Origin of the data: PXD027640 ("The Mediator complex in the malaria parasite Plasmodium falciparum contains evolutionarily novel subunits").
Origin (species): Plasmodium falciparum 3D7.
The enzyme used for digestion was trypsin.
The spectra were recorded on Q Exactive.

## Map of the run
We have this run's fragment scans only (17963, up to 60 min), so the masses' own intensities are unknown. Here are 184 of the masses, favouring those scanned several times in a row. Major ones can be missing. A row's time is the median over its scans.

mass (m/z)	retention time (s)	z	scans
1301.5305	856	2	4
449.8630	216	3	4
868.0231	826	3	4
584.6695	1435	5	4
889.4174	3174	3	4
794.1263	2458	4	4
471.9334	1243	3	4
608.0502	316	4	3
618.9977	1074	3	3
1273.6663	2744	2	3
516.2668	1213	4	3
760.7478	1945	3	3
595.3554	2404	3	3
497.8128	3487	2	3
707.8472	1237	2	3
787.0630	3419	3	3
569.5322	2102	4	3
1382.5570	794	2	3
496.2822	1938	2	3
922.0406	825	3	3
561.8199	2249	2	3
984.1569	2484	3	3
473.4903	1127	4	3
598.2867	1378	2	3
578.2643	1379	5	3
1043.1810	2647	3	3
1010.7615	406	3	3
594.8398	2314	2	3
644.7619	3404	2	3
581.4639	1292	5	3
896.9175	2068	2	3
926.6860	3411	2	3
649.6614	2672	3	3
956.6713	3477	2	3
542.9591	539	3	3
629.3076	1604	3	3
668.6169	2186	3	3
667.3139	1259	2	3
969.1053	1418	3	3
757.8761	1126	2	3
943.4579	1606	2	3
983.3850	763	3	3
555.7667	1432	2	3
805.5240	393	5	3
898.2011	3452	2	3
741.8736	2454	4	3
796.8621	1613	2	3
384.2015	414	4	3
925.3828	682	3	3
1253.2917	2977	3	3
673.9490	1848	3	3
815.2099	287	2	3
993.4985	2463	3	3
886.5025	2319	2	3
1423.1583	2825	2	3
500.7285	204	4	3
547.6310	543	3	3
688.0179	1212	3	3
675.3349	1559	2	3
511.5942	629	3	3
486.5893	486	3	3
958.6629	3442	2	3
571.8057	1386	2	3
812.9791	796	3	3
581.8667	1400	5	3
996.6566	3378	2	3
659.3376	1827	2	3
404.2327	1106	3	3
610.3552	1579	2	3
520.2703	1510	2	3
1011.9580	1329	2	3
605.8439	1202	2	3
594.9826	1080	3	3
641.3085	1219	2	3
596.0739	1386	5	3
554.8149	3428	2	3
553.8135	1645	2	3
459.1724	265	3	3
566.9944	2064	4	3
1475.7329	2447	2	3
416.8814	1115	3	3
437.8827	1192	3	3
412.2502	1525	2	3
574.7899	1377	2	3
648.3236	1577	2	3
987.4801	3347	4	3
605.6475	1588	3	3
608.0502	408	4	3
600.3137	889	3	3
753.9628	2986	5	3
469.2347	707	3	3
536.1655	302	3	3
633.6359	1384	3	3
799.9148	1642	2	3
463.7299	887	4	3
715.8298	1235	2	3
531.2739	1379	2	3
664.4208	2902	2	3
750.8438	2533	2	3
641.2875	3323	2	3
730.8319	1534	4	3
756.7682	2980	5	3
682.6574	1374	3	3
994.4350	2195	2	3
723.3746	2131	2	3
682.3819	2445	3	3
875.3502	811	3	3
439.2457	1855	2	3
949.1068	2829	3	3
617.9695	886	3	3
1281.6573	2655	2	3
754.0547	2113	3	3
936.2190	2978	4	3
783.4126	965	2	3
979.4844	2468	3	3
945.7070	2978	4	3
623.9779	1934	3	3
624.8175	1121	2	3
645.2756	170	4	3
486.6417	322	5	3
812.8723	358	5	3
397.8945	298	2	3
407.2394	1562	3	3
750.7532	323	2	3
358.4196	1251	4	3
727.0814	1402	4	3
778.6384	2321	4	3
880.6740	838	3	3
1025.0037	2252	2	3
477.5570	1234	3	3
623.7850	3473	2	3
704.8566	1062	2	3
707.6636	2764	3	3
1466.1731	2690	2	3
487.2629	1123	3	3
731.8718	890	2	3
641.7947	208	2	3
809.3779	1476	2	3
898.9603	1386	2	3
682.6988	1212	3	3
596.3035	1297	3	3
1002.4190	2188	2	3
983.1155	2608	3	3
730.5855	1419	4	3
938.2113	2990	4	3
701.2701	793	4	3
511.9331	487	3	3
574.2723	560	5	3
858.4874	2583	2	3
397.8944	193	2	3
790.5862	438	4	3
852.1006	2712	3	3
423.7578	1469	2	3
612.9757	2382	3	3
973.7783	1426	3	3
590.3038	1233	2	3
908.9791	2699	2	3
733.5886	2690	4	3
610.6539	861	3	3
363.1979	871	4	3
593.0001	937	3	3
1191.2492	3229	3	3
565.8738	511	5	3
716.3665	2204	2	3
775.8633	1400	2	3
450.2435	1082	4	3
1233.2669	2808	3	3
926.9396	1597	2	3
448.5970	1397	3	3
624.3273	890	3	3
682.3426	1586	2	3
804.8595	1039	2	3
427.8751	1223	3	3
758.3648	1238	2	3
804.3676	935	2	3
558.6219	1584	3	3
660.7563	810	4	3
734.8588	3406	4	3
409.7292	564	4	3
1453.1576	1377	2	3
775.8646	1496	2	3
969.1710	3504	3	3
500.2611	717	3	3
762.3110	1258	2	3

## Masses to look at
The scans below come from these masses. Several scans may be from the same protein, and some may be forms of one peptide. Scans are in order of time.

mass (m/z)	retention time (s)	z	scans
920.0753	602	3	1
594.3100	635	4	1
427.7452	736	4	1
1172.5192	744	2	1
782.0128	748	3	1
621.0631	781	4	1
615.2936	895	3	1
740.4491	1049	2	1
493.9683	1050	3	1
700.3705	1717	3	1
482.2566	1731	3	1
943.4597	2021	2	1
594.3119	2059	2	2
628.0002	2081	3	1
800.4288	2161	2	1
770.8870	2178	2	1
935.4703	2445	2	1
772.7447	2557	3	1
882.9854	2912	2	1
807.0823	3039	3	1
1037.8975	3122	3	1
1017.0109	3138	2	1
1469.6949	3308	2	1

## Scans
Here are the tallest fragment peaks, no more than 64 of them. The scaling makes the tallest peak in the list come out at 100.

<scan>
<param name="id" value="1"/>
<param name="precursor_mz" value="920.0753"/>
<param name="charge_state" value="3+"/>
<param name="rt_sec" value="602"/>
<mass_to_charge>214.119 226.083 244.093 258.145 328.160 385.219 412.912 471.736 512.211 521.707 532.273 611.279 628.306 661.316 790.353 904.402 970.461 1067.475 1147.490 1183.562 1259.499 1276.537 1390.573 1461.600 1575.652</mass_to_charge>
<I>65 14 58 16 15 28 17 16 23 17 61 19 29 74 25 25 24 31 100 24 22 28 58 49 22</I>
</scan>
Peak labels: 532.273 y4; 661.316 y5; 790.353 y6; 904.402 y7; 1147.490 y9; 1276.537 y10; 1390.573 y11; 1461.600 y12; 1575.652 y13; 628.306 b6; 970.461 b9; 1183.562 b11; 258.145 y2-NH3; 385.219 y3-H2O; 1259.499 y10-NH3; 512.211 b5-NH3; 611.279 b6-NH3; 1067.475 b10-NH3; 214.119 NV internal; 226.083 EN-H2O internal; 244.093 EN internal; 328.160 NVN internal
Peptide call: GNDKNVENVNVNANENENEEEQQK
P(correct): 90%
From: Protein LTV1 homolog (PF3D7_0214400, O96224)

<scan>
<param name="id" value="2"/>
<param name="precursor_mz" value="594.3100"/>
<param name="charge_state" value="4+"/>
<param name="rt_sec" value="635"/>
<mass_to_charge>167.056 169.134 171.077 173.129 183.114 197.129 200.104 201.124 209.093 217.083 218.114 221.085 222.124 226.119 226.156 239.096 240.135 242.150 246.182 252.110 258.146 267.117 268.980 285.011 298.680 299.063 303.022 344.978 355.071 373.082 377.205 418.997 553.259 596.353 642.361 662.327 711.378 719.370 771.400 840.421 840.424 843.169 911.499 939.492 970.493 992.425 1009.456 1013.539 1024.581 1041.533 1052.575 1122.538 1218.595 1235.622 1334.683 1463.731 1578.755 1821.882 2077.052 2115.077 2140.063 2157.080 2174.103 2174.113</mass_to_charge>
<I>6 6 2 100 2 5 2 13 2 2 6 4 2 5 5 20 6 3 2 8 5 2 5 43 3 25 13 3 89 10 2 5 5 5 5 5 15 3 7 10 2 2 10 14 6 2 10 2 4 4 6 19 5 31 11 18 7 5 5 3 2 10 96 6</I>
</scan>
Peak labels: none made
Peptide call: unidentified

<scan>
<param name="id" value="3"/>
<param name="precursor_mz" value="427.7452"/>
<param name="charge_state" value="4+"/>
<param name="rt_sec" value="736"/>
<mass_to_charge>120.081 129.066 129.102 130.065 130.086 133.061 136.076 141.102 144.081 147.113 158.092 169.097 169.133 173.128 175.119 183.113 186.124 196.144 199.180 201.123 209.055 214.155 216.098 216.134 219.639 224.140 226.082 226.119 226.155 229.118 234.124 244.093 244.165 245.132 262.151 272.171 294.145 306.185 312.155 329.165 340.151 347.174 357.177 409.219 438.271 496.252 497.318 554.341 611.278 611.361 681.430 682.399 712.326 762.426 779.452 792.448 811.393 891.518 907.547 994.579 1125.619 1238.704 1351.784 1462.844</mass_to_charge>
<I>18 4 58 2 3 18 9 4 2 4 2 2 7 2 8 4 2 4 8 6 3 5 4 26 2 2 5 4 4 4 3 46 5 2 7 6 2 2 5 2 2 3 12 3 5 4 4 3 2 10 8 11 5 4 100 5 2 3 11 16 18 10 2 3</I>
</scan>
Peak labels: 175.119 y1; 272.171 y2; 497.318 y4; 554.341 y5; 611.361 y6; 306.185 y6++; 682.399 y7; 779.452 y8; 907.547 y9; 994.579 y10; 1125.619 y11; 1238.704 y12; 1351.784 y13; 229.118 b2; 357.177 b3; 158.092 y1-NH3; 762.426 y8-NH3; 340.151 b3-NH3; 201.123 a2; 129.066 AG internal; 141.102 PA-CO internal; 169.097 PA internal; 216.098 DQ-CO internal; 216.134 SK internal; 226.119 PAG internal; 226.155 KP internal; 244.093 DQ internal; 245.132 IM internal; 329.165 MSK-H2O internal; 347.174 MSK internal
Peptide call: IDQIIMSKPAGGPKPR
P(correct): 99%
From: T-complex protein 1 subunit theta (PF3D7_0214000, O96220)

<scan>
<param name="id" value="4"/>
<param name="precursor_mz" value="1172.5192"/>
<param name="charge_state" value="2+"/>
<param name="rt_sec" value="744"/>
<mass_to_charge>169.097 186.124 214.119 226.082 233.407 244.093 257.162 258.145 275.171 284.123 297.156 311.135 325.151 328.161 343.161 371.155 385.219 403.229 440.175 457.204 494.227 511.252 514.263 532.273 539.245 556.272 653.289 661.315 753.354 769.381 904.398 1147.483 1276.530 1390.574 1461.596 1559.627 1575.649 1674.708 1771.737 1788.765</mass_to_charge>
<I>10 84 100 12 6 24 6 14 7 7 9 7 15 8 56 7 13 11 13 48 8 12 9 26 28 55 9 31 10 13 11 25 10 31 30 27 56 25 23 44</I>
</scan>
Relative to scan 1, the neutral mass is about 414.18 Da lighter. The peaks in common include that scan's y4, y5, y7, y9, y10, y11, y12 and y13. Moved by the same mass: scan 1's b9 to 556.272 (b5 here), b11 to 769.381 (b7 here).
Peak labels: 275.171 y2; 403.229 y3; 532.273 y4; 661.315 y5; 904.398 y7; 1147.483 y9; 1276.530 y10; 1390.574 y11; 1461.596 y12; 1575.649 y13; 1674.708 y14; 1788.765 y15; 214.119 b2; 343.161 b3; 457.204 b4; 556.272 b5; 769.381 b7; 257.162 y2-H2O; 258.145 y2-NH3; 385.219 y3-H2O; 514.263 y4-H2O; 1771.737 y15-NH3; 325.151 b3-H2O; 440.175 b4-NH3; 539.245 b5-NH3; 653.289 b6-NH3; 186.124 a2; 226.082 EN-H2O internal; 244.093 EN internal; 328.161 NVN internal
Peptide call: NVENVNVNANENENEEEQQK
P(correct): 99%
From: Protein LTV1 homolog (PF3D7_0214400, O96224)

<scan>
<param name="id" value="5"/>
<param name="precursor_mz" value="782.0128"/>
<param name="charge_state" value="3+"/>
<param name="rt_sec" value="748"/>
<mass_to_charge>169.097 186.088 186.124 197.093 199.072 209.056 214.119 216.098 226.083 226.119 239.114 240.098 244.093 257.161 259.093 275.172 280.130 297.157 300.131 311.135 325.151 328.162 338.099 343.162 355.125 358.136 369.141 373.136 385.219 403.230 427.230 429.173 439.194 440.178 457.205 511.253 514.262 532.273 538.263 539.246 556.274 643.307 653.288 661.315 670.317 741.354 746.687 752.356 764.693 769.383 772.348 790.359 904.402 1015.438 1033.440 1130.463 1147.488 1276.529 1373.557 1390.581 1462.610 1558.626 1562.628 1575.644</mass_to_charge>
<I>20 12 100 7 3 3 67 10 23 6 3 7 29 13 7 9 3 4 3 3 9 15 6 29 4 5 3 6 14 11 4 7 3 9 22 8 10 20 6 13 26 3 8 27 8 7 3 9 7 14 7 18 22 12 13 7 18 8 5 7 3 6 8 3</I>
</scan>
The same neutral mass as scan 4, in a different charge state and at about the same time. Recurring here: that scan's y3, y4, y5, y7, y9, y10, y11 and y13.
Peak labels: 275.172 y2; 403.230 y3; 532.273 y4; 661.315 y5; 790.359 y6; 904.402 y7; 1033.440 y8; 1147.488 y9; 1276.529 y10; 1390.581 y11; 1575.644 y13; 214.119 b2; 343.162 b3; 457.205 b4; 556.274 b5; 670.317 b6; 769.383 b7; 257.161 y2-H2O; 385.219 y3-H2O; 514.262 y4-H2O; 643.307 y5-H2O; 772.348 y6-H2O; 1015.438 y8-H2O; 1130.463 y9-NH3; 1373.557 y11-NH3; 1558.626 y13-NH3; 197.093 b2-NH3; 325.151 b3-H2O; 439.194 b4-H2O; 440.178 b4-NH3; 538.263 b5-H2O; 539.246 b5-NH3; 653.288 b6-NH3; 752.356 b7-NH3; 186.124 a2; 186.088 NA internal; 216.098 EN-CO internal; 226.083 EN-H2O internal; 244.093 EN internal; 259.093 EE internal; 300.131 NAN internal; 328.162 NVN internal; 355.125 ENE-H2O internal; 358.136 NEN internal; 373.136 ENE internal; 427.230 NVNV internal; 429.173 NANE internal
Peptide call: NVENVNVNANENENEEEQQK
P(correct): 99%
From: Protein LTV1 homolog (PF3D7_0214400, O96224)

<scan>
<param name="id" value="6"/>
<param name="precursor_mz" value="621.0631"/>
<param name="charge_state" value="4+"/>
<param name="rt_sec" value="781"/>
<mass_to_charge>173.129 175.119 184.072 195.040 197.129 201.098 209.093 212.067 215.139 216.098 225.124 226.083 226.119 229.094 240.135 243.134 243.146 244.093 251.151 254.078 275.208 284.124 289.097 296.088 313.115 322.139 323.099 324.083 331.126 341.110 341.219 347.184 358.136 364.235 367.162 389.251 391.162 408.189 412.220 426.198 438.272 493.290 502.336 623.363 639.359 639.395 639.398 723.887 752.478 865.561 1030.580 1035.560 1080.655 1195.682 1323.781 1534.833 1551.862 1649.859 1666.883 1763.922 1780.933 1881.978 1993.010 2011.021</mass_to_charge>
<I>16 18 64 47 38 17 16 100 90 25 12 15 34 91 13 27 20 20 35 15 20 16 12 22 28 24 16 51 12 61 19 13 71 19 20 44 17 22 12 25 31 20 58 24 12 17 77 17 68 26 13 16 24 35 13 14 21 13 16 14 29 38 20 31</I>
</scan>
Peak labels: 275.208 y2; 389.251 y3; 502.336 y4; 639.395 y5; 752.478 y6; 865.561 y7; 1080.655 y9; 1195.682 y10; 1323.781 y11; 1551.862 y13; 1666.883 y14; 1780.933 y15; 1881.978 y16; 2011.021 y17; 229.094 b2; 358.136 b3; 1534.833 y13-NH3; 1649.859 y14-NH3; 1993.010 y17-H2O; 212.067 b2-NH3; 341.110 b3-NH3; 201.098 a2; 197.129 TL-H2O internal; 215.139 TL internal; 216.098 TN internal; 225.124 EI-H2O internal; 226.083 NE-H2O internal; 243.134 EI internal; 243.146 NK internal; 244.093 NE internal; 251.151 LH internal; 313.115 TND-H2O internal; 331.126 TND internal; 364.235 LLH internal; 493.290 HLNK internal
Peptide call: NNEIETNDNNKDNTLLHLNKK
P(correct): 99%
From: Protein SDA1, putative (PF3D7_0716100, Q8IBT9)

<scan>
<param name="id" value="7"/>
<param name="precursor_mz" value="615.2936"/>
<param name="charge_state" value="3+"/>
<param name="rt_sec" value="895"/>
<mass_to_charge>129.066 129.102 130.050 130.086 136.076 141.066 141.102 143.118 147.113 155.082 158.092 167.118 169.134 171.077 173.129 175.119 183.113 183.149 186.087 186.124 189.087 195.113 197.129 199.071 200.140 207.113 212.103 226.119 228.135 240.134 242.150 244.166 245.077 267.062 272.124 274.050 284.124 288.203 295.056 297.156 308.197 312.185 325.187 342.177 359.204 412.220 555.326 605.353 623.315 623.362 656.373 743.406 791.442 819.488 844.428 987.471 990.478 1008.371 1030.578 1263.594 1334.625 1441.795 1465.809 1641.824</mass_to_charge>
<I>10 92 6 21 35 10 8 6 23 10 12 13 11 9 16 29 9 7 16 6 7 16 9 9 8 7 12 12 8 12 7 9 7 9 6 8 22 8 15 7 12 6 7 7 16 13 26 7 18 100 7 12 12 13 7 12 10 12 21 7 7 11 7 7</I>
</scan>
Peak labels: none made
Peptide call: unidentified

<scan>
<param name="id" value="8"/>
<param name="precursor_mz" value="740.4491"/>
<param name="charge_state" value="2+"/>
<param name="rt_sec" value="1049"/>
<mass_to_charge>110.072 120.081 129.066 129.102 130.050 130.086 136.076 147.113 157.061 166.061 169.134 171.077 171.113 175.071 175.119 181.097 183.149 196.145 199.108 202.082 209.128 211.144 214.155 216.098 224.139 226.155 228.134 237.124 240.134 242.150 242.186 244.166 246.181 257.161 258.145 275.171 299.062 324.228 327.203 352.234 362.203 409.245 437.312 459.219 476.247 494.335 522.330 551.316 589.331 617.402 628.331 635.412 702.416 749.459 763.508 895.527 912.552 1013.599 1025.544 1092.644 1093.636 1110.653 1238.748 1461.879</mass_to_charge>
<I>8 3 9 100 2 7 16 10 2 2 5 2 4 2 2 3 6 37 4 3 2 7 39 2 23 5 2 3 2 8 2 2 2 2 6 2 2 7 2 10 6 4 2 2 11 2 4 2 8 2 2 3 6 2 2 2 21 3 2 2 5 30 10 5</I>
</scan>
Peak labels: 147.113 y1; 275.171 y2; 362.203 y3; 476.247 y4; 589.331 y5; 702.416 y6; 912.552 y8; 1013.599 y9; 1110.653 y10; 1238.748 y11; 242.150 b2; 129.102 y1-H2O; 130.086 y1-NH3; 257.161 y2-H2O; 258.145 y2-NH3; 459.219 y4-NH3; 895.527 y8-NH3; 1092.644 y10-H2O; 1093.636 y10-NH3; 224.139 b2-H2O; 352.234 b3-H2O; 551.316 b5-NH3; 214.155 a2; 171.113 PT-CO internal; 181.097 PT-H2O internal; 183.149 PL-CO internal; 199.108 PT internal; 202.082 NS internal; 211.144 PL internal; 216.098 SQ internal; 226.155 KP internal; 228.134 LN internal; 242.186 IK internal; 324.228 PLL internal; 327.203 KPT internal; 409.245 PTPL internal; 437.312 PLLL internal; 522.330 PTPLL internal; 635.412 PTPLLL internal
Peptide call: QIKPTPLLLNSQK
P(correct): 99%
From: Protein LTV1 homolog (PF3D7_0214400, O96224)

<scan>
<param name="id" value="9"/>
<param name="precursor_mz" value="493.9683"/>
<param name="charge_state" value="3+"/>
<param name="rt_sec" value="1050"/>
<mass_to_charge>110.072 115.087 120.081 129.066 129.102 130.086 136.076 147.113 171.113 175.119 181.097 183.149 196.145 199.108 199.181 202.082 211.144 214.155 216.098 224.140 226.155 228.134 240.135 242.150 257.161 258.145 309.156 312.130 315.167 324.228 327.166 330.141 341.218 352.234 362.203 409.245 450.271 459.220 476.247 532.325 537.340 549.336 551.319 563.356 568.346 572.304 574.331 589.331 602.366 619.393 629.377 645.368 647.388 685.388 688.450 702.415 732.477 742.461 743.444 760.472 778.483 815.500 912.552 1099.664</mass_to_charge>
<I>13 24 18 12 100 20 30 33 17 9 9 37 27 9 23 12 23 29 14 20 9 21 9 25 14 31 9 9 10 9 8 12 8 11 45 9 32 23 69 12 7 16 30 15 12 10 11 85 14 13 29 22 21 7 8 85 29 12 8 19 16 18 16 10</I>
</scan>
Same neutral mass as scan 8, at another charge and at about the same time. Shared peaks include scan 8's b2, y1, y3, y4, y5, y6 and y8.
Peak labels: 147.113 y1; 362.203 y3; 476.247 y4; 589.331 y5; 702.415 y6; 815.500 y7; 912.552 y8; 242.150 b2; 568.346 b5; 778.483 b7; 129.102 y1-H2O; 130.086 y1-NH3; 257.161 y2-H2O; 258.145 y2-NH3; 459.220 y4-NH3; 572.304 y5-NH3; 685.388 y6-NH3; 224.140 b2-H2O; 352.234 b3-H2O; 450.271 b4-NH3; 551.319 b5-NH3; 647.388 b6-H2O; 760.472 b7-H2O; 214.155 a2; 171.113 PT-CO internal; 181.097 PT-H2O internal; 183.149 PL-CO internal; 199.108 PT internal; 202.082 NS internal; 211.144 PL internal; 216.098 SQ internal; 226.155 KP internal; 228.134 LN internal; 312.130 NSQ-H2O internal; 315.167 LNS internal; 324.228 PLL internal; 330.141 NSQ internal; 341.218 LLN internal; 409.245 PTPL internal
Peptide call: QIKPTPLLLNSQK
P(correct): 99%
From: Protein LTV1 homolog (PF3D7_0214400, O96224)

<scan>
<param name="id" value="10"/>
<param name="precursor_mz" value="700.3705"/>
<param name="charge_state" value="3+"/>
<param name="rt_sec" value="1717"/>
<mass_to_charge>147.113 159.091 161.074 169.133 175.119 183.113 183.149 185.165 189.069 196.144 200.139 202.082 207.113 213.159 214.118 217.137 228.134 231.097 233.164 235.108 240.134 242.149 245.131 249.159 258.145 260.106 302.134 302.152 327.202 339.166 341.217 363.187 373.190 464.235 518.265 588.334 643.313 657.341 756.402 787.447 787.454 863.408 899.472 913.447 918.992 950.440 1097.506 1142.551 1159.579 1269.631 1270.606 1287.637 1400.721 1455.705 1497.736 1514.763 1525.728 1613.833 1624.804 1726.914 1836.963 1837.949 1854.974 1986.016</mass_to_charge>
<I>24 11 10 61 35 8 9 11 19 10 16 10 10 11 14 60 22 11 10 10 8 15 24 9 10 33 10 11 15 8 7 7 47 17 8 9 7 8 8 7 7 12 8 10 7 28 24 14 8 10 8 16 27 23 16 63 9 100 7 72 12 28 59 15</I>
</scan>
Peak labels: 175.119 y1; 518.265 y4; 787.454 y6; 1159.579 y9; 1287.637 y10; 1400.721 y11; 1514.763 y12; 1613.833 y13; 1726.914 y14; 1854.974 y15; 1986.016 y16; 245.131 b2; 373.190 b3; 657.341 y5-NH3; 899.472 y7-NH3; 1142.551 y9-NH3; 1269.631 y10-H2O; 1270.606 y10-NH3; 1497.736 y12-NH3; 1836.963 y15-H2O; 1837.949 y15-NH3; 918.992 y15-H2O++; 217.137 a2; 185.165 IV-CO internal; 200.139 NL-CO internal; 213.159 IV internal; 214.118 VN internal; 228.134 NL internal; 242.149 QI internal; 260.106 MQ internal; 327.202 IVN internal; 341.217 QIV internal
Peptide call: IMQIVNLQNEEIRNQTR
P(correct): 99%
From: Protein LTV1 homolog (PF3D7_0214400, O96224)

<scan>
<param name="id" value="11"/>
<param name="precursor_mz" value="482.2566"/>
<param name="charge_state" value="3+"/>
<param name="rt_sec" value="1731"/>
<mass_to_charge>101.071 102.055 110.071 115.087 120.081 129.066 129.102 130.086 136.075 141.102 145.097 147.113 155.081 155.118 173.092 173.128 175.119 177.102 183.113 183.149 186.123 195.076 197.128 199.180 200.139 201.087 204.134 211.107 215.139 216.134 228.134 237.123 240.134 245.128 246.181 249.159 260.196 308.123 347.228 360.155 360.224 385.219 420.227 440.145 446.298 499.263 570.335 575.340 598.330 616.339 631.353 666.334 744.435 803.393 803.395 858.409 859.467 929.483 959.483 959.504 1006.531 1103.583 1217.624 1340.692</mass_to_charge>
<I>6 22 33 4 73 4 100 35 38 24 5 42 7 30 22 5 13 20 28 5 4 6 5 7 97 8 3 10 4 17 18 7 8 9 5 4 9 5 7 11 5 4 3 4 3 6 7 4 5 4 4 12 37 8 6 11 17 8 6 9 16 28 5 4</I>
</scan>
Peak labels: 147.113 y1; 246.181 y2; 360.224 y3; 631.353 y5; 744.435 y6; 859.467 y7; 1006.531 y8; 1103.583 y9; 1217.624 y10; 228.134 b2; 129.102 y1-H2O; 130.086 y1-NH3; 211.107 b2-NH3; 200.139 a2; 245.128 PF internal; 360.155 PFD internal; 385.219 DIR internal; 499.263 IRDN internal; 120.081 immonium F
Peptide call: NINPFDIRDNVK
P(correct): 99%
From: Protein LTV1 homolog (PF3D7_0214400, O96224)

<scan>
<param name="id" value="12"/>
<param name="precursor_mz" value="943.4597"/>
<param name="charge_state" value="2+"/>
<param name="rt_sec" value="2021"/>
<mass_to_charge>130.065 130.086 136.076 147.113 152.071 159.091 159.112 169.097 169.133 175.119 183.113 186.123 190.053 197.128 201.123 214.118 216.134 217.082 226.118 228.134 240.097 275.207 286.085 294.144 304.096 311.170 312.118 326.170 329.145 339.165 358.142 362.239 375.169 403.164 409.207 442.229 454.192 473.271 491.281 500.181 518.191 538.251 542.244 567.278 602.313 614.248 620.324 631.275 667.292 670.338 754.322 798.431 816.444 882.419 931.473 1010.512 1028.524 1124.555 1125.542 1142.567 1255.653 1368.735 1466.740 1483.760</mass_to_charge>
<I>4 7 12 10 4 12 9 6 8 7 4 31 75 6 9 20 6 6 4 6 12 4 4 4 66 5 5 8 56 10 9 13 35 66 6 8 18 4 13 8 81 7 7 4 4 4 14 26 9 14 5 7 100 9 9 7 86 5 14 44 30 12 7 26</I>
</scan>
Peak labels: 147.113 y1; 275.207 y2; 362.239 y3; 491.281 y4; 620.324 y5; 816.444 y7; 931.473 y8; 1028.524 y9; 1142.567 y10; 1255.653 y11; 1368.735 y12; 1483.760 y13; 190.053 b1; 304.096 b2; 403.164 b3; 518.191 b4; 631.275 b5; 130.086 y1-NH3; 473.271 y4-H2O; 602.313 y5-H2O; 798.431 y7-H2O; 1010.512 y9-H2O; 1124.555 y10-H2O; 1125.542 y10-NH3; 1466.740 y13-NH3; 240.097 b2-CH4SO; 286.085 b2-H2O; 339.165 b3-CH4SO; 454.192 b4-CH4SO; 500.181 b4-H2O; 567.278 b5-CH4SO; 614.248 b5-NH3; 375.169 a3; 169.133 PV-CO internal; 186.123 NV-CO internal; 197.128 PV internal; 214.118 NV internal; 216.134 SK internal; 217.082 ES internal; 228.134 LN internal; 326.170 PVE internal; 329.145 NVD internal; 409.207 PDPV internal; 442.229 NVDL internal; 538.251 PDPVE internal; 542.244 PVEES internal; 667.292 PDPVEE internal; 670.338 PVEESK internal
Peptide call: [Acetyl]-M[Oxidation]NVDLLNPDPVEESKK
P(correct): 99%
From: 40S ribosomal protein S27 (PF3D7_1308300, Q8IEN2)

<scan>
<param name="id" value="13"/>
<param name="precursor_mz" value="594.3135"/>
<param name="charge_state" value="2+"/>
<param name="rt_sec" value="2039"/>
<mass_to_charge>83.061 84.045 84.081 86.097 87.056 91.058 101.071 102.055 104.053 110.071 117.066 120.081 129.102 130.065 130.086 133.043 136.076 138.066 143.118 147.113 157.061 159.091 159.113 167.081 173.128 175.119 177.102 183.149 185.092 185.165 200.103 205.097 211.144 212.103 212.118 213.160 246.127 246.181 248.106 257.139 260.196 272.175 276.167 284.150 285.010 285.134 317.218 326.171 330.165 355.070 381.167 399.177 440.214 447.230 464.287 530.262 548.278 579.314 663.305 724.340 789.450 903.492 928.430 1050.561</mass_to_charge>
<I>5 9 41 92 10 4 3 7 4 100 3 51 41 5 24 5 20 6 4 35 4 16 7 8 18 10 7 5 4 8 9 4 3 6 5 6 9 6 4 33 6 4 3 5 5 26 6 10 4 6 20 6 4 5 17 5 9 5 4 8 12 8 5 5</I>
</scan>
Peak labels: 147.113 y1; 260.196 y2; 317.218 y3; 464.287 y4; 579.314 y5; 789.450 y7; 903.492 y8; 1050.561 y9; 285.134 b2; 399.177 b3; 724.340 b6; 928.430 b8; 129.102 y1-H2O; 130.086 y1-NH3; 381.167 b3-H2O; 257.139 a2; 177.102 FG-CO internal; 183.149 PL-CO internal; 205.097 FG internal; 211.144 PL internal; 212.103 NP internal; 326.171 PLD internal; 440.214 NPLD internal; 530.262 PLDFG internal; 84.081 immonium K-NH3; 86.097 immonium L/I; 87.056 immonium N; 110.071 immonium H; 120.081 immonium F
Peptide call: HFNPLDFGIK
P(correct): 99%
From: Protein LTV1 homolog (PF3D7_0214400, O96224)

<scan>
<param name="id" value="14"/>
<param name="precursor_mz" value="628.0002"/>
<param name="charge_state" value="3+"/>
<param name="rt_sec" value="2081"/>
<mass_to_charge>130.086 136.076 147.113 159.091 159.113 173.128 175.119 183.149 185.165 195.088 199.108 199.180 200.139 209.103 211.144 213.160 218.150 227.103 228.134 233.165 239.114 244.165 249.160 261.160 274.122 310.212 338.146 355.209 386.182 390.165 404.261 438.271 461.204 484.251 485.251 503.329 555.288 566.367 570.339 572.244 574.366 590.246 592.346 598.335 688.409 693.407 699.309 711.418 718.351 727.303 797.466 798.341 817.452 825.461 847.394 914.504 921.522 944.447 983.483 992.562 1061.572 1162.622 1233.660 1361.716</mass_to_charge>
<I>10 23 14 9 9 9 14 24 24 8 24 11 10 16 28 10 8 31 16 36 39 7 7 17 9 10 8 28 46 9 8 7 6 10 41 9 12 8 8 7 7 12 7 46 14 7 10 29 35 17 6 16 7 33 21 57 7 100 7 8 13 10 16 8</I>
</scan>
Peak labels: 147.113 y1; 218.150 y2; 355.209 y3; 484.251 y4; 555.288 y5; 718.351 y6; 847.394 y7; 944.447 y8; 239.114 b2; 386.182 b3; 485.251 b4; 598.335 b5; 711.418 b6; 825.461 b7; 130.086 y1-NH3; 200.139 y2-H2O; 693.407 b6-H2O; 921.522 b8-NH3; 570.339 a5; 797.466 a7; 183.149 IP-CO internal; 185.165 VL-CO internal; 199.108 PE-CO internal; 209.103 HA internal; 211.144 IP internal; 213.160 VL internal; 227.103 PE internal; 228.134 LN internal; 338.146 AEH internal; 390.165 PEY internal; 438.271 LNIP internal; 461.204 PEYA internal; 590.246 PEYAE internal; 727.303 PEYAEH internal; 136.076 immonium Y
Peptide call: THFVLLNIPEYAEHAK
P(correct): 99%
From: Protein disulfide-isomerase (PF3D7_0827900, C0H4Y6)

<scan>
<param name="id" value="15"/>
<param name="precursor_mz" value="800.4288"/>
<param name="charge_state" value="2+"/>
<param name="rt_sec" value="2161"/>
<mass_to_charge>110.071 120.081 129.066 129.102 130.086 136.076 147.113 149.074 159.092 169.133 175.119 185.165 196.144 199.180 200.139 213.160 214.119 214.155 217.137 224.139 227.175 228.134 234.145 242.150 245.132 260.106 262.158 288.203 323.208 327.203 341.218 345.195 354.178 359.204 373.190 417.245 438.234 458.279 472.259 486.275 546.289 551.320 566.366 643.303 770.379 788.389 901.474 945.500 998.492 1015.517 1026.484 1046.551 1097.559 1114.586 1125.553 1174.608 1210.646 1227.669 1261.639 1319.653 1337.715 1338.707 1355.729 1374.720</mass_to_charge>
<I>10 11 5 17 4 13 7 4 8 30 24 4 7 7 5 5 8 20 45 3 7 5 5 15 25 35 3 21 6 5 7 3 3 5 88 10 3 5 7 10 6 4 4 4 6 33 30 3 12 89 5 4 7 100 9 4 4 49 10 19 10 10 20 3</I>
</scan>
Against scan 10, this peptide measures about 499.25 Da lighter. Recurring here: that scan's b2, b3 and y1. Shifted by that mass: scan 10's y6 to 288.203 (y2 here), y10 to 788.389 (y6 here), y11 to 901.474 (y7 here), y12 to 1015.517 (y8 here), y13 to 1114.586 (y9 here).
Peak labels: 175.119 y1; 288.203 y2; 417.245 y3; 546.289 y4; 788.389 y6; 901.474 y7; 1015.517 y8; 1114.586 y9; 1227.669 y10; 1355.729 y11; 245.132 b2; 373.190 b3; 486.275 b4; 643.303 y5-NH3; 770.379 y6-H2O; 998.492 y8-NH3; 1097.559 y9-NH3; 1210.646 y10-NH3; 1337.715 y11-H2O; 1338.707 y11-NH3; 217.137 a2; 345.195 a3; 458.279 a4; 185.165 IV-CO internal; 200.139 NL-CO internal; 213.160 IV internal; 214.119 VN internal; 214.155 QI-CO internal; 228.134 NL internal; 242.150 QI internal; 260.106 MQ internal; 327.203 IVN internal; 341.218 QIV internal; 472.259 MQIV internal
Peptide call: IMQIVNLQNEEIR
P(correct): 99%
From: Protein LTV1 homolog (PF3D7_0214400, O96224)
Apparently also in the isolation window: LLISGATSLETGVPSR/2 at m/z 800.95, with 227.175 b2; 359.204 y3; 945.500 y9; 1046.551 y10; 1174.608 y12; 1261.639 y13; 1374.720 y14

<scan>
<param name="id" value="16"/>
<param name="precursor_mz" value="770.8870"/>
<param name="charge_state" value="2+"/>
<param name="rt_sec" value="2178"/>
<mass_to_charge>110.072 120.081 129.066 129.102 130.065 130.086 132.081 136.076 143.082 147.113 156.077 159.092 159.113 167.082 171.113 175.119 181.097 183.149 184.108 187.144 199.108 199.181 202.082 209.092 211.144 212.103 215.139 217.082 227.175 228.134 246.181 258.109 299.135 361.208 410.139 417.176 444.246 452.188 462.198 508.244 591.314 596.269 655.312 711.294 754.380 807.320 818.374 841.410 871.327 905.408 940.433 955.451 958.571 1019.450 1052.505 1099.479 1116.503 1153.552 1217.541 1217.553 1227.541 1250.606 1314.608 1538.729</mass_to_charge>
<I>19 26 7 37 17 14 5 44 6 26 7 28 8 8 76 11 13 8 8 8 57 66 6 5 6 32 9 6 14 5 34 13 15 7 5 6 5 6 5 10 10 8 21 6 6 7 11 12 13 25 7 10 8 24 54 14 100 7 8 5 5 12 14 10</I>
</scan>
Peak labels: 147.113 y1; 246.181 y2; 361.208 y3; 508.244 y4; 655.312 y5; 818.374 y6; 905.408 y7; 1019.450 y8; 1116.503 y9; 1217.553 y10; 1314.608 y11; 227.175 b2; 129.102 y1-H2O; 130.086 y1-NH3; 444.246 y4-CH4SO; 591.314 y5-CH4SO; 754.380 y6-CH4SO; 841.410 y7-CH4SO; 955.451 y8-CH4SO; 1052.505 y9-CH4SO; 1099.479 y9-NH3; 1153.552 y10-CH4SO; 1250.606 y11-CH4SO; 199.181 a2; 171.113 PT-CO internal; 181.097 PT-H2O internal; 183.149 IP-CO internal; 184.108 PN-CO internal; 199.108 PT internal; 202.082 NS internal; 211.144 IP internal; 212.103 PN internal; 299.135 PNS internal; 410.139 FM[Oxidation]D internal; 462.198 PNSY internal; 120.081 immonium F; 136.076 immonium Y
Peptide call: LIPTPNSYFM[Oxidation]DVK
P(correct): 99%
From: 40S ribosomal protein S27 (PF3D7_1308300, Q8IEN2)

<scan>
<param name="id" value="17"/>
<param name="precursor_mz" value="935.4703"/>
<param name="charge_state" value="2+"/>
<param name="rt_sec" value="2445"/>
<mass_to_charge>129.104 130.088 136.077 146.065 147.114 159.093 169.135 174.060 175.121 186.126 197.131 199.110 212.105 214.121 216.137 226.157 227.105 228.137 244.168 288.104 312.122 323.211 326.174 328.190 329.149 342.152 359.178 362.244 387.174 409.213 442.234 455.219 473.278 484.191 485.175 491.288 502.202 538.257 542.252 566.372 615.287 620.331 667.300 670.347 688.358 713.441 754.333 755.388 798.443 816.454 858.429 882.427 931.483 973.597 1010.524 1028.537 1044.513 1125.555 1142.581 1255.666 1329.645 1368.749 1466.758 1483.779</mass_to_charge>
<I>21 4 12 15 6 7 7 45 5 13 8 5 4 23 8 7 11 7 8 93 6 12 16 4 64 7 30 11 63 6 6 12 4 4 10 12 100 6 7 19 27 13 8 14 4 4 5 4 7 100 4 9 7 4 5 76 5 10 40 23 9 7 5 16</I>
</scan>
Against scan 12, the neutral mass is about 15.98 Da lighter. The peaks in common include scan 12's y5, y7, y8, y9, y10, y11, y12 and y13. Shifted by that mass: scan 12's b4 to 502.202, b5 to 615.287.
Peak labels: 147.114 y1; 362.244 y3; 491.288 y4; 620.331 y5; 816.454 y7; 931.483 y8; 1028.537 y9; 1142.581 y10; 1255.666 y11; 1368.749 y12; 1483.779 y13; 174.060 b1; 288.104 b2; 387.174 b3; 502.202 b4; 615.287 b5; 129.104 y1-H2O; 130.088 y1-NH3; 473.278 y4-H2O; 798.443 y7-H2O; 1010.524 y9-H2O; 1125.555 y10-NH3; 1466.758 y13-NH3; 484.191 b4-H2O; 485.175 b4-NH3; 146.065 a1; 359.178 a3; 169.135 PV-CO internal; 186.126 NV-CO internal; 197.131 PV internal; 212.105 NP internal; 214.121 NV internal; 216.137 SK internal; 228.137 LN internal; 326.174 PVE internal; 328.190 VDL internal; 329.149 NVD internal; 409.213 PDPV internal; 442.234 NVDL internal; 455.219 PVEE internal; 538.257 PDPVE internal; 542.252 PVEES internal; 667.300 PDPVEE internal; 670.347 PVEESK internal
Peptide call: [Acetyl]-MNVDLLNPDPVEESKK
P(correct): 99%
From: 40S ribosomal protein S27 (PF3D7_1308300, Q8IEN2)

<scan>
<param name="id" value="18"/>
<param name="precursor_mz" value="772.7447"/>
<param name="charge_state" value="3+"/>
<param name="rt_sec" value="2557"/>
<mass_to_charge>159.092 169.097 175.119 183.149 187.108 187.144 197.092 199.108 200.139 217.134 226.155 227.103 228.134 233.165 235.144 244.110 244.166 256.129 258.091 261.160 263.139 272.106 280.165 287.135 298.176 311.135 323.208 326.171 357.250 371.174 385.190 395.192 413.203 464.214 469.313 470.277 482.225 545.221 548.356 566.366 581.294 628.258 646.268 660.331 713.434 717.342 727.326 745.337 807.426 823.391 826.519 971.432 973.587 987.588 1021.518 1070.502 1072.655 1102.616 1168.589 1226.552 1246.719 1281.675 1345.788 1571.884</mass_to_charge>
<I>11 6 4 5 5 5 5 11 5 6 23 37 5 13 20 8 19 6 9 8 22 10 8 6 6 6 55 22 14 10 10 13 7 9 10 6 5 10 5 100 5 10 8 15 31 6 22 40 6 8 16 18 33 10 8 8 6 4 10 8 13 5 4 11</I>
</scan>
Peak labels: 187.144 y3++; 244.166 y4++; 469.313 y4-H2O; 464.214 b9-NH3++
Peptide call: ESGQDVRTAN[Deamidated]VTAVQAISNILK at M+1
P(correct): 25%
Other contenders: ESGQDVRTANVTAVQAISN[Deamidated]ILK at M+1, probability 10%; ESGQDVRTANVTAVQ[Deamidated]AISNILK at M+1, probability 10%
From: T-complex protein 1 subunit alpha (PF3D7_1132200, Q8II43), if the peptide is right

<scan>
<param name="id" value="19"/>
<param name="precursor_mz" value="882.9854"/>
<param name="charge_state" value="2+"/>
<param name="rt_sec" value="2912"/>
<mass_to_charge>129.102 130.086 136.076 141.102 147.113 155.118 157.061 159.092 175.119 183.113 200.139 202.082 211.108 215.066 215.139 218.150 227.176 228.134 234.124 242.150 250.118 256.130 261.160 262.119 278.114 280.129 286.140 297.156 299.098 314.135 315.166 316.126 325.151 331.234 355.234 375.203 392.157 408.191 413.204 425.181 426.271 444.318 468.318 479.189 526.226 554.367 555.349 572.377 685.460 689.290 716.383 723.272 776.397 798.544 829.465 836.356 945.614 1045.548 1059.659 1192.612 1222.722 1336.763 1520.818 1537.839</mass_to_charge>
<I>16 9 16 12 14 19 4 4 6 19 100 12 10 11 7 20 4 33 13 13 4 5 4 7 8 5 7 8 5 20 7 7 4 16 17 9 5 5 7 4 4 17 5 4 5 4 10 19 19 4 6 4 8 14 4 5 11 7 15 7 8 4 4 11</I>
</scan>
Peak labels: 147.113 y1; 218.150 y2; 331.234 y3; 444.318 y4; 572.377 y5; 685.460 y6; 798.544 y7; 945.614 y8; 1059.659 y9; 1222.722 y10; 1336.763 y11; 1537.839 y13; 228.134 b2; 315.166 b3; 129.102 y1-H2O; 130.086 y1-NH3; 555.349 y5-NH3; 1520.818 y13-NH3; 211.108 b2-NH3; 297.156 b3-H2O; 526.226 b5-NH3; 689.290 b6-NH3; 200.139 a2; 202.082 SN internal; 227.176 LI internal; 234.124 NF-CO internal; 242.150 IQ internal; 250.118 NY-CO internal; 261.160 FL internal; 262.119 NF internal; 278.114 NY internal; 316.126 SNN internal; 355.234 LIQ internal; 375.203 NFL internal; 392.157 NNY internal; 425.181 YNF internal; 426.271 QLLA internal; 468.318 LIQL internal; 479.189 SNNY internal; 136.076 immonium Y
Peptide call: NISNNYNFLIQLLAK
P(correct): 99%
From: T-complex protein 1 subunit theta (PF3D7_0214000, O96220)

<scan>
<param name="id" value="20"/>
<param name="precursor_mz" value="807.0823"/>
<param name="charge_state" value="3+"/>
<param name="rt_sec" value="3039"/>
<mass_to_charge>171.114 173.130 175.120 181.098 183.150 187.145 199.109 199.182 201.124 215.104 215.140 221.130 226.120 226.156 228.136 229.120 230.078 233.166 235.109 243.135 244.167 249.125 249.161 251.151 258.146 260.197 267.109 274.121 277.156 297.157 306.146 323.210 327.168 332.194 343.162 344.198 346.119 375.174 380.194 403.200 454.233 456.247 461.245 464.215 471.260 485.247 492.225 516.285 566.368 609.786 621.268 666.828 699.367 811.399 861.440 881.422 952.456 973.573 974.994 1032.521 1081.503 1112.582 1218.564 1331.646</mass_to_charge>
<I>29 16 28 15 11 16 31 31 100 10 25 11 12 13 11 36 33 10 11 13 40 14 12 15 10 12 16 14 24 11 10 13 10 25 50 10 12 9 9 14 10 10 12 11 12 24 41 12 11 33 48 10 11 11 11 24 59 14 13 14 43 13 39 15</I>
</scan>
Peak labels: 332.194 y3; 492.225 y4; 621.268 y5; 881.422 y7; 952.456 y8; 1081.503 y9; 1218.564 y10; 609.786 y10++; 1331.646 y11; 974.994 y16++; 229.120 b2; 471.260 b4; 699.367 b6; 258.146 y2-NH3; 454.233 b4-NH3; 201.124 a2; 215.140 IE-CO internal; 230.078 ND internal; 243.135 IE internal; 249.161 LY-CO internal; 251.151 LH internal; 267.109 HE internal; 277.156 LY internal; 343.162 NDI internal; 346.119 C[Carbamidomethyl]GQ internal; 380.194 LHE internal; 456.247 NDIL internal
Peptide call: DLKNDILYLLHEAFIEC[Carbamidomethyl]GQK
P(correct): 99%
From: Protein SDA1, putative (PF3D7_0716100, Q8IBT9)

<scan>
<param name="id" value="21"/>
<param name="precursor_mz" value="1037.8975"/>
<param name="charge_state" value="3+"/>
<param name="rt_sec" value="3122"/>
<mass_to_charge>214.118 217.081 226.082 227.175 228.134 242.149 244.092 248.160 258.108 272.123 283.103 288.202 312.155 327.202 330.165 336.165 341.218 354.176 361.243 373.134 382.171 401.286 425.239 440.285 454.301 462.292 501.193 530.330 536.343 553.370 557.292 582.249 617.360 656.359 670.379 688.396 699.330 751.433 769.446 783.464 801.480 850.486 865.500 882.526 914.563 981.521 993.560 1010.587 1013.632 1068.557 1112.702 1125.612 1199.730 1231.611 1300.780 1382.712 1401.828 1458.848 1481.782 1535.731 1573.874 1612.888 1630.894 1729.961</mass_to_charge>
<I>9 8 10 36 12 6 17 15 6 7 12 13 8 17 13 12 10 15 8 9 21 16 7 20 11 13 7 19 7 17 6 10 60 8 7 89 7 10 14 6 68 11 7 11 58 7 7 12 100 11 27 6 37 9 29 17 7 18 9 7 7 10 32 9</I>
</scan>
Peak labels: 288.202 y2; 401.286 y3; 530.330 y4; 617.360 y5; 688.396 y6; 801.480 y7; 914.563 y8; 1013.632 y9; 1112.702 y10; 1199.730 y11; 1300.780 y12; 1401.828 y13; 1458.848 y14; 1573.874 y15; 1630.894 y16; 1729.961 y17; 227.175 b2; 440.285 b4; 553.370 b5; 769.446 b7; 882.526 b8; 1010.587 b9; 1125.612 b10; 1382.712 b12; 1481.782 b13; 783.464 y7-H2O; 1612.888 y16-H2O; 536.343 b5-NH3; 751.433 b7-H2O; 993.560 b9-NH3; 214.118 VN internal; 217.081 SE internal; 228.134 NL internal; 242.149 LQ internal; 244.092 QD internal; 258.108 QE internal; 272.123 VGD internal; 312.155 LSE-H2O internal; 327.202 LVN internal; 330.165 LSE internal; 373.134 DQE internal; 501.193 QDQE internal
Peptide call: ILVNLSELQDQEVGDGTTSVVLLASELLR
P(correct): 99%
From: T-complex protein 1 subunit alpha (PF3D7_1132200, Q8II43)

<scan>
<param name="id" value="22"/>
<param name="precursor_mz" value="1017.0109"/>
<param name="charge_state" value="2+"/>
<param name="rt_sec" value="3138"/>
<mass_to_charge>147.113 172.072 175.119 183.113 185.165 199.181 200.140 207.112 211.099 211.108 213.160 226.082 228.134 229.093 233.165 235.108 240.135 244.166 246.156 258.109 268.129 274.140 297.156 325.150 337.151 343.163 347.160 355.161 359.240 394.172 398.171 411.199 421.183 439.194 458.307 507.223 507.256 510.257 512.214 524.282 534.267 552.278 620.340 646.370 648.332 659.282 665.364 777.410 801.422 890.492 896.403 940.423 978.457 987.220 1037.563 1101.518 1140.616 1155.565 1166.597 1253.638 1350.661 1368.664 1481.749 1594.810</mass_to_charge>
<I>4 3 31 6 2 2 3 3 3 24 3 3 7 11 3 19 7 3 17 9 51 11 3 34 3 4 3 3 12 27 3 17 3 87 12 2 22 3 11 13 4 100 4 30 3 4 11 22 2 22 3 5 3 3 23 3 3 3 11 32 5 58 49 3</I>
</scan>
Peak labels: 175.119 y1; 246.156 y2; 359.240 y3; 458.307 y4; 646.370 y6; 777.410 y7; 890.492 y8; 1037.563 y9; 1166.597 y10; 1253.638 y11; 1368.664 y12; 1481.749 y13; 211.108 b2; 268.129 b3; 325.150 b4; 439.194 b5; 552.278 b6; 665.364 b7; 1350.661 y12-H2O; 421.183 b5-H2O; 534.267 b6-H2O; 648.332 b7-NH3; 978.457 b10-H2O; 183.113 a2; 240.135 a3; 297.156 a4; 411.199 a5; 524.282 a6; 172.072 GN internal; 185.165 VI-CO internal; 200.140 NI-CO internal; 213.160 VI internal; 228.134 NI internal; 229.093 GGN internal
Peptide call: LN[Ammonia-loss]GGNIIDSEFLMGMVIAR
P(correct): 60%
From: T-complex protein 1 subunit theta (PF3D7_0214000, O96220), if the peptide is right

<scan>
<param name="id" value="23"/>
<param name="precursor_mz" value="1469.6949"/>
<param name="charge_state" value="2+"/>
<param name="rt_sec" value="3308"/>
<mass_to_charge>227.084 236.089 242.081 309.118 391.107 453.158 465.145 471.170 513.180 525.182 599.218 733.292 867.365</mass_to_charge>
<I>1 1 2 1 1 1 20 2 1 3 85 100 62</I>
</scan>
Peak labels: none made
Peptide call: unassigned

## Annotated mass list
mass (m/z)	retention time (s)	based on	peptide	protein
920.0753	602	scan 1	GNDKNVENVNVNANENENEEEQQK	Protein LTV1 homolog (O96224)
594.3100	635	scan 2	no label	-
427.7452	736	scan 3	IDQIIMSKPAGGPKPR	T-complex protein 1 subunit theta (O96220)
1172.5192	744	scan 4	NVENVNVNANENENEEEQQK	Protein LTV1 homolog (O96224)
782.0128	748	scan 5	NVENVNVNANENENEEEQQK	Protein LTV1 homolog (O96224)
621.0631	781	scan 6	NNEIETNDNNKDNTLLHLNKK	Protein SDA1, putative (Q8IBT9)
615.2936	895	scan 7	no label	-
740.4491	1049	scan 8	QIKPTPLLLNSQK	Protein LTV1 homolog (O96224)
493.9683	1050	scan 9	QIKPTPLLLNSQK	Protein LTV1 homolog (O96224)
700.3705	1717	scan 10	IMQIVNLQNEEIRNQTR	Protein LTV1 homolog (O96224)
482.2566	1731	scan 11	NINPFDIRDNVK	Protein LTV1 homolog (O96224)
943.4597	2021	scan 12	[Acetyl]-M[Oxidation]NVDLLNPDPVEESKK	40S ribosomal protein S27 (Q8IEN2)
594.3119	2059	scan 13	HFNPLDFGIK	Protein LTV1 homolog (O96224)
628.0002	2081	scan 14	THFVLLNIPEYAEHAK	Protein disulfide-isomerase (C0H4Y6)
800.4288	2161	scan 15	IMQIVNLQNEEIR	Protein LTV1 homolog (O96224)
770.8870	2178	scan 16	LIPTPNSYFM[Oxidation]DVK	40S ribosomal protein S27 (Q8IEN2)
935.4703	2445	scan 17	[Acetyl]-MNVDLLNPDPVEESKK	40S ribosomal protein S27 (Q8IEN2)
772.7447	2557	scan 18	ESGQDVRTAN[Deamidated]VTAVQAISNILK at M+1 (only a guess)	T-complex protein 1 subunit alpha (Q8II43), if the peptide is right
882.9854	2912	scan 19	NISNNYNFLIQLLAK	T-complex protein 1 subunit theta (O96220)
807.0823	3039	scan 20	DLKNDILYLLHEAFIEC[Carbamidomethyl]GQK	Protein SDA1, putative (Q8IBT9)
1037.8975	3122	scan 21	ILVNLSELQDQEVGDGTTSVVLLASELLR	T-complex protein 1 subunit alpha (Q8II43)
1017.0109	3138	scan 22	LN[Ammonia-loss]GGNIIDSEFLMGMVIAR (uncertain)	T-complex protein 1 subunit theta (O96220), if the peptide is right
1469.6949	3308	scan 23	no label	-

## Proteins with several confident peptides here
- Scans 1, 4, 5, 8, 9, 10, 11, 13 and 15: 7 peptides of Protein LTV1 homolog (PF3D7_0214400, O96224). These scans cover residues 52-61, 421-437, 442-465, 516-528 and 604-615 of its 619 residues.
- Scans 3 and 19: 2 peptides of T-complex protein 1 subunit theta (PF3D7_0214000, O96220). These scans cover residues 169-183 and 517-532 of its 542 residues. Scan 22 may belong here too.
- Scans 6 and 20: 2 peptides of Protein SDA1, putative (PF3D7_0716100, Q8IBT9). These scans cover residues 317-336 and 873-893 of its 1069 residues.
- Scans 12, 16 and 17: 2 peptides of 40S ribosomal protein S27 (PF3D7_1308300, Q8IEN2). These scans cover residues 1-16 and 22-34 of its 82 residues.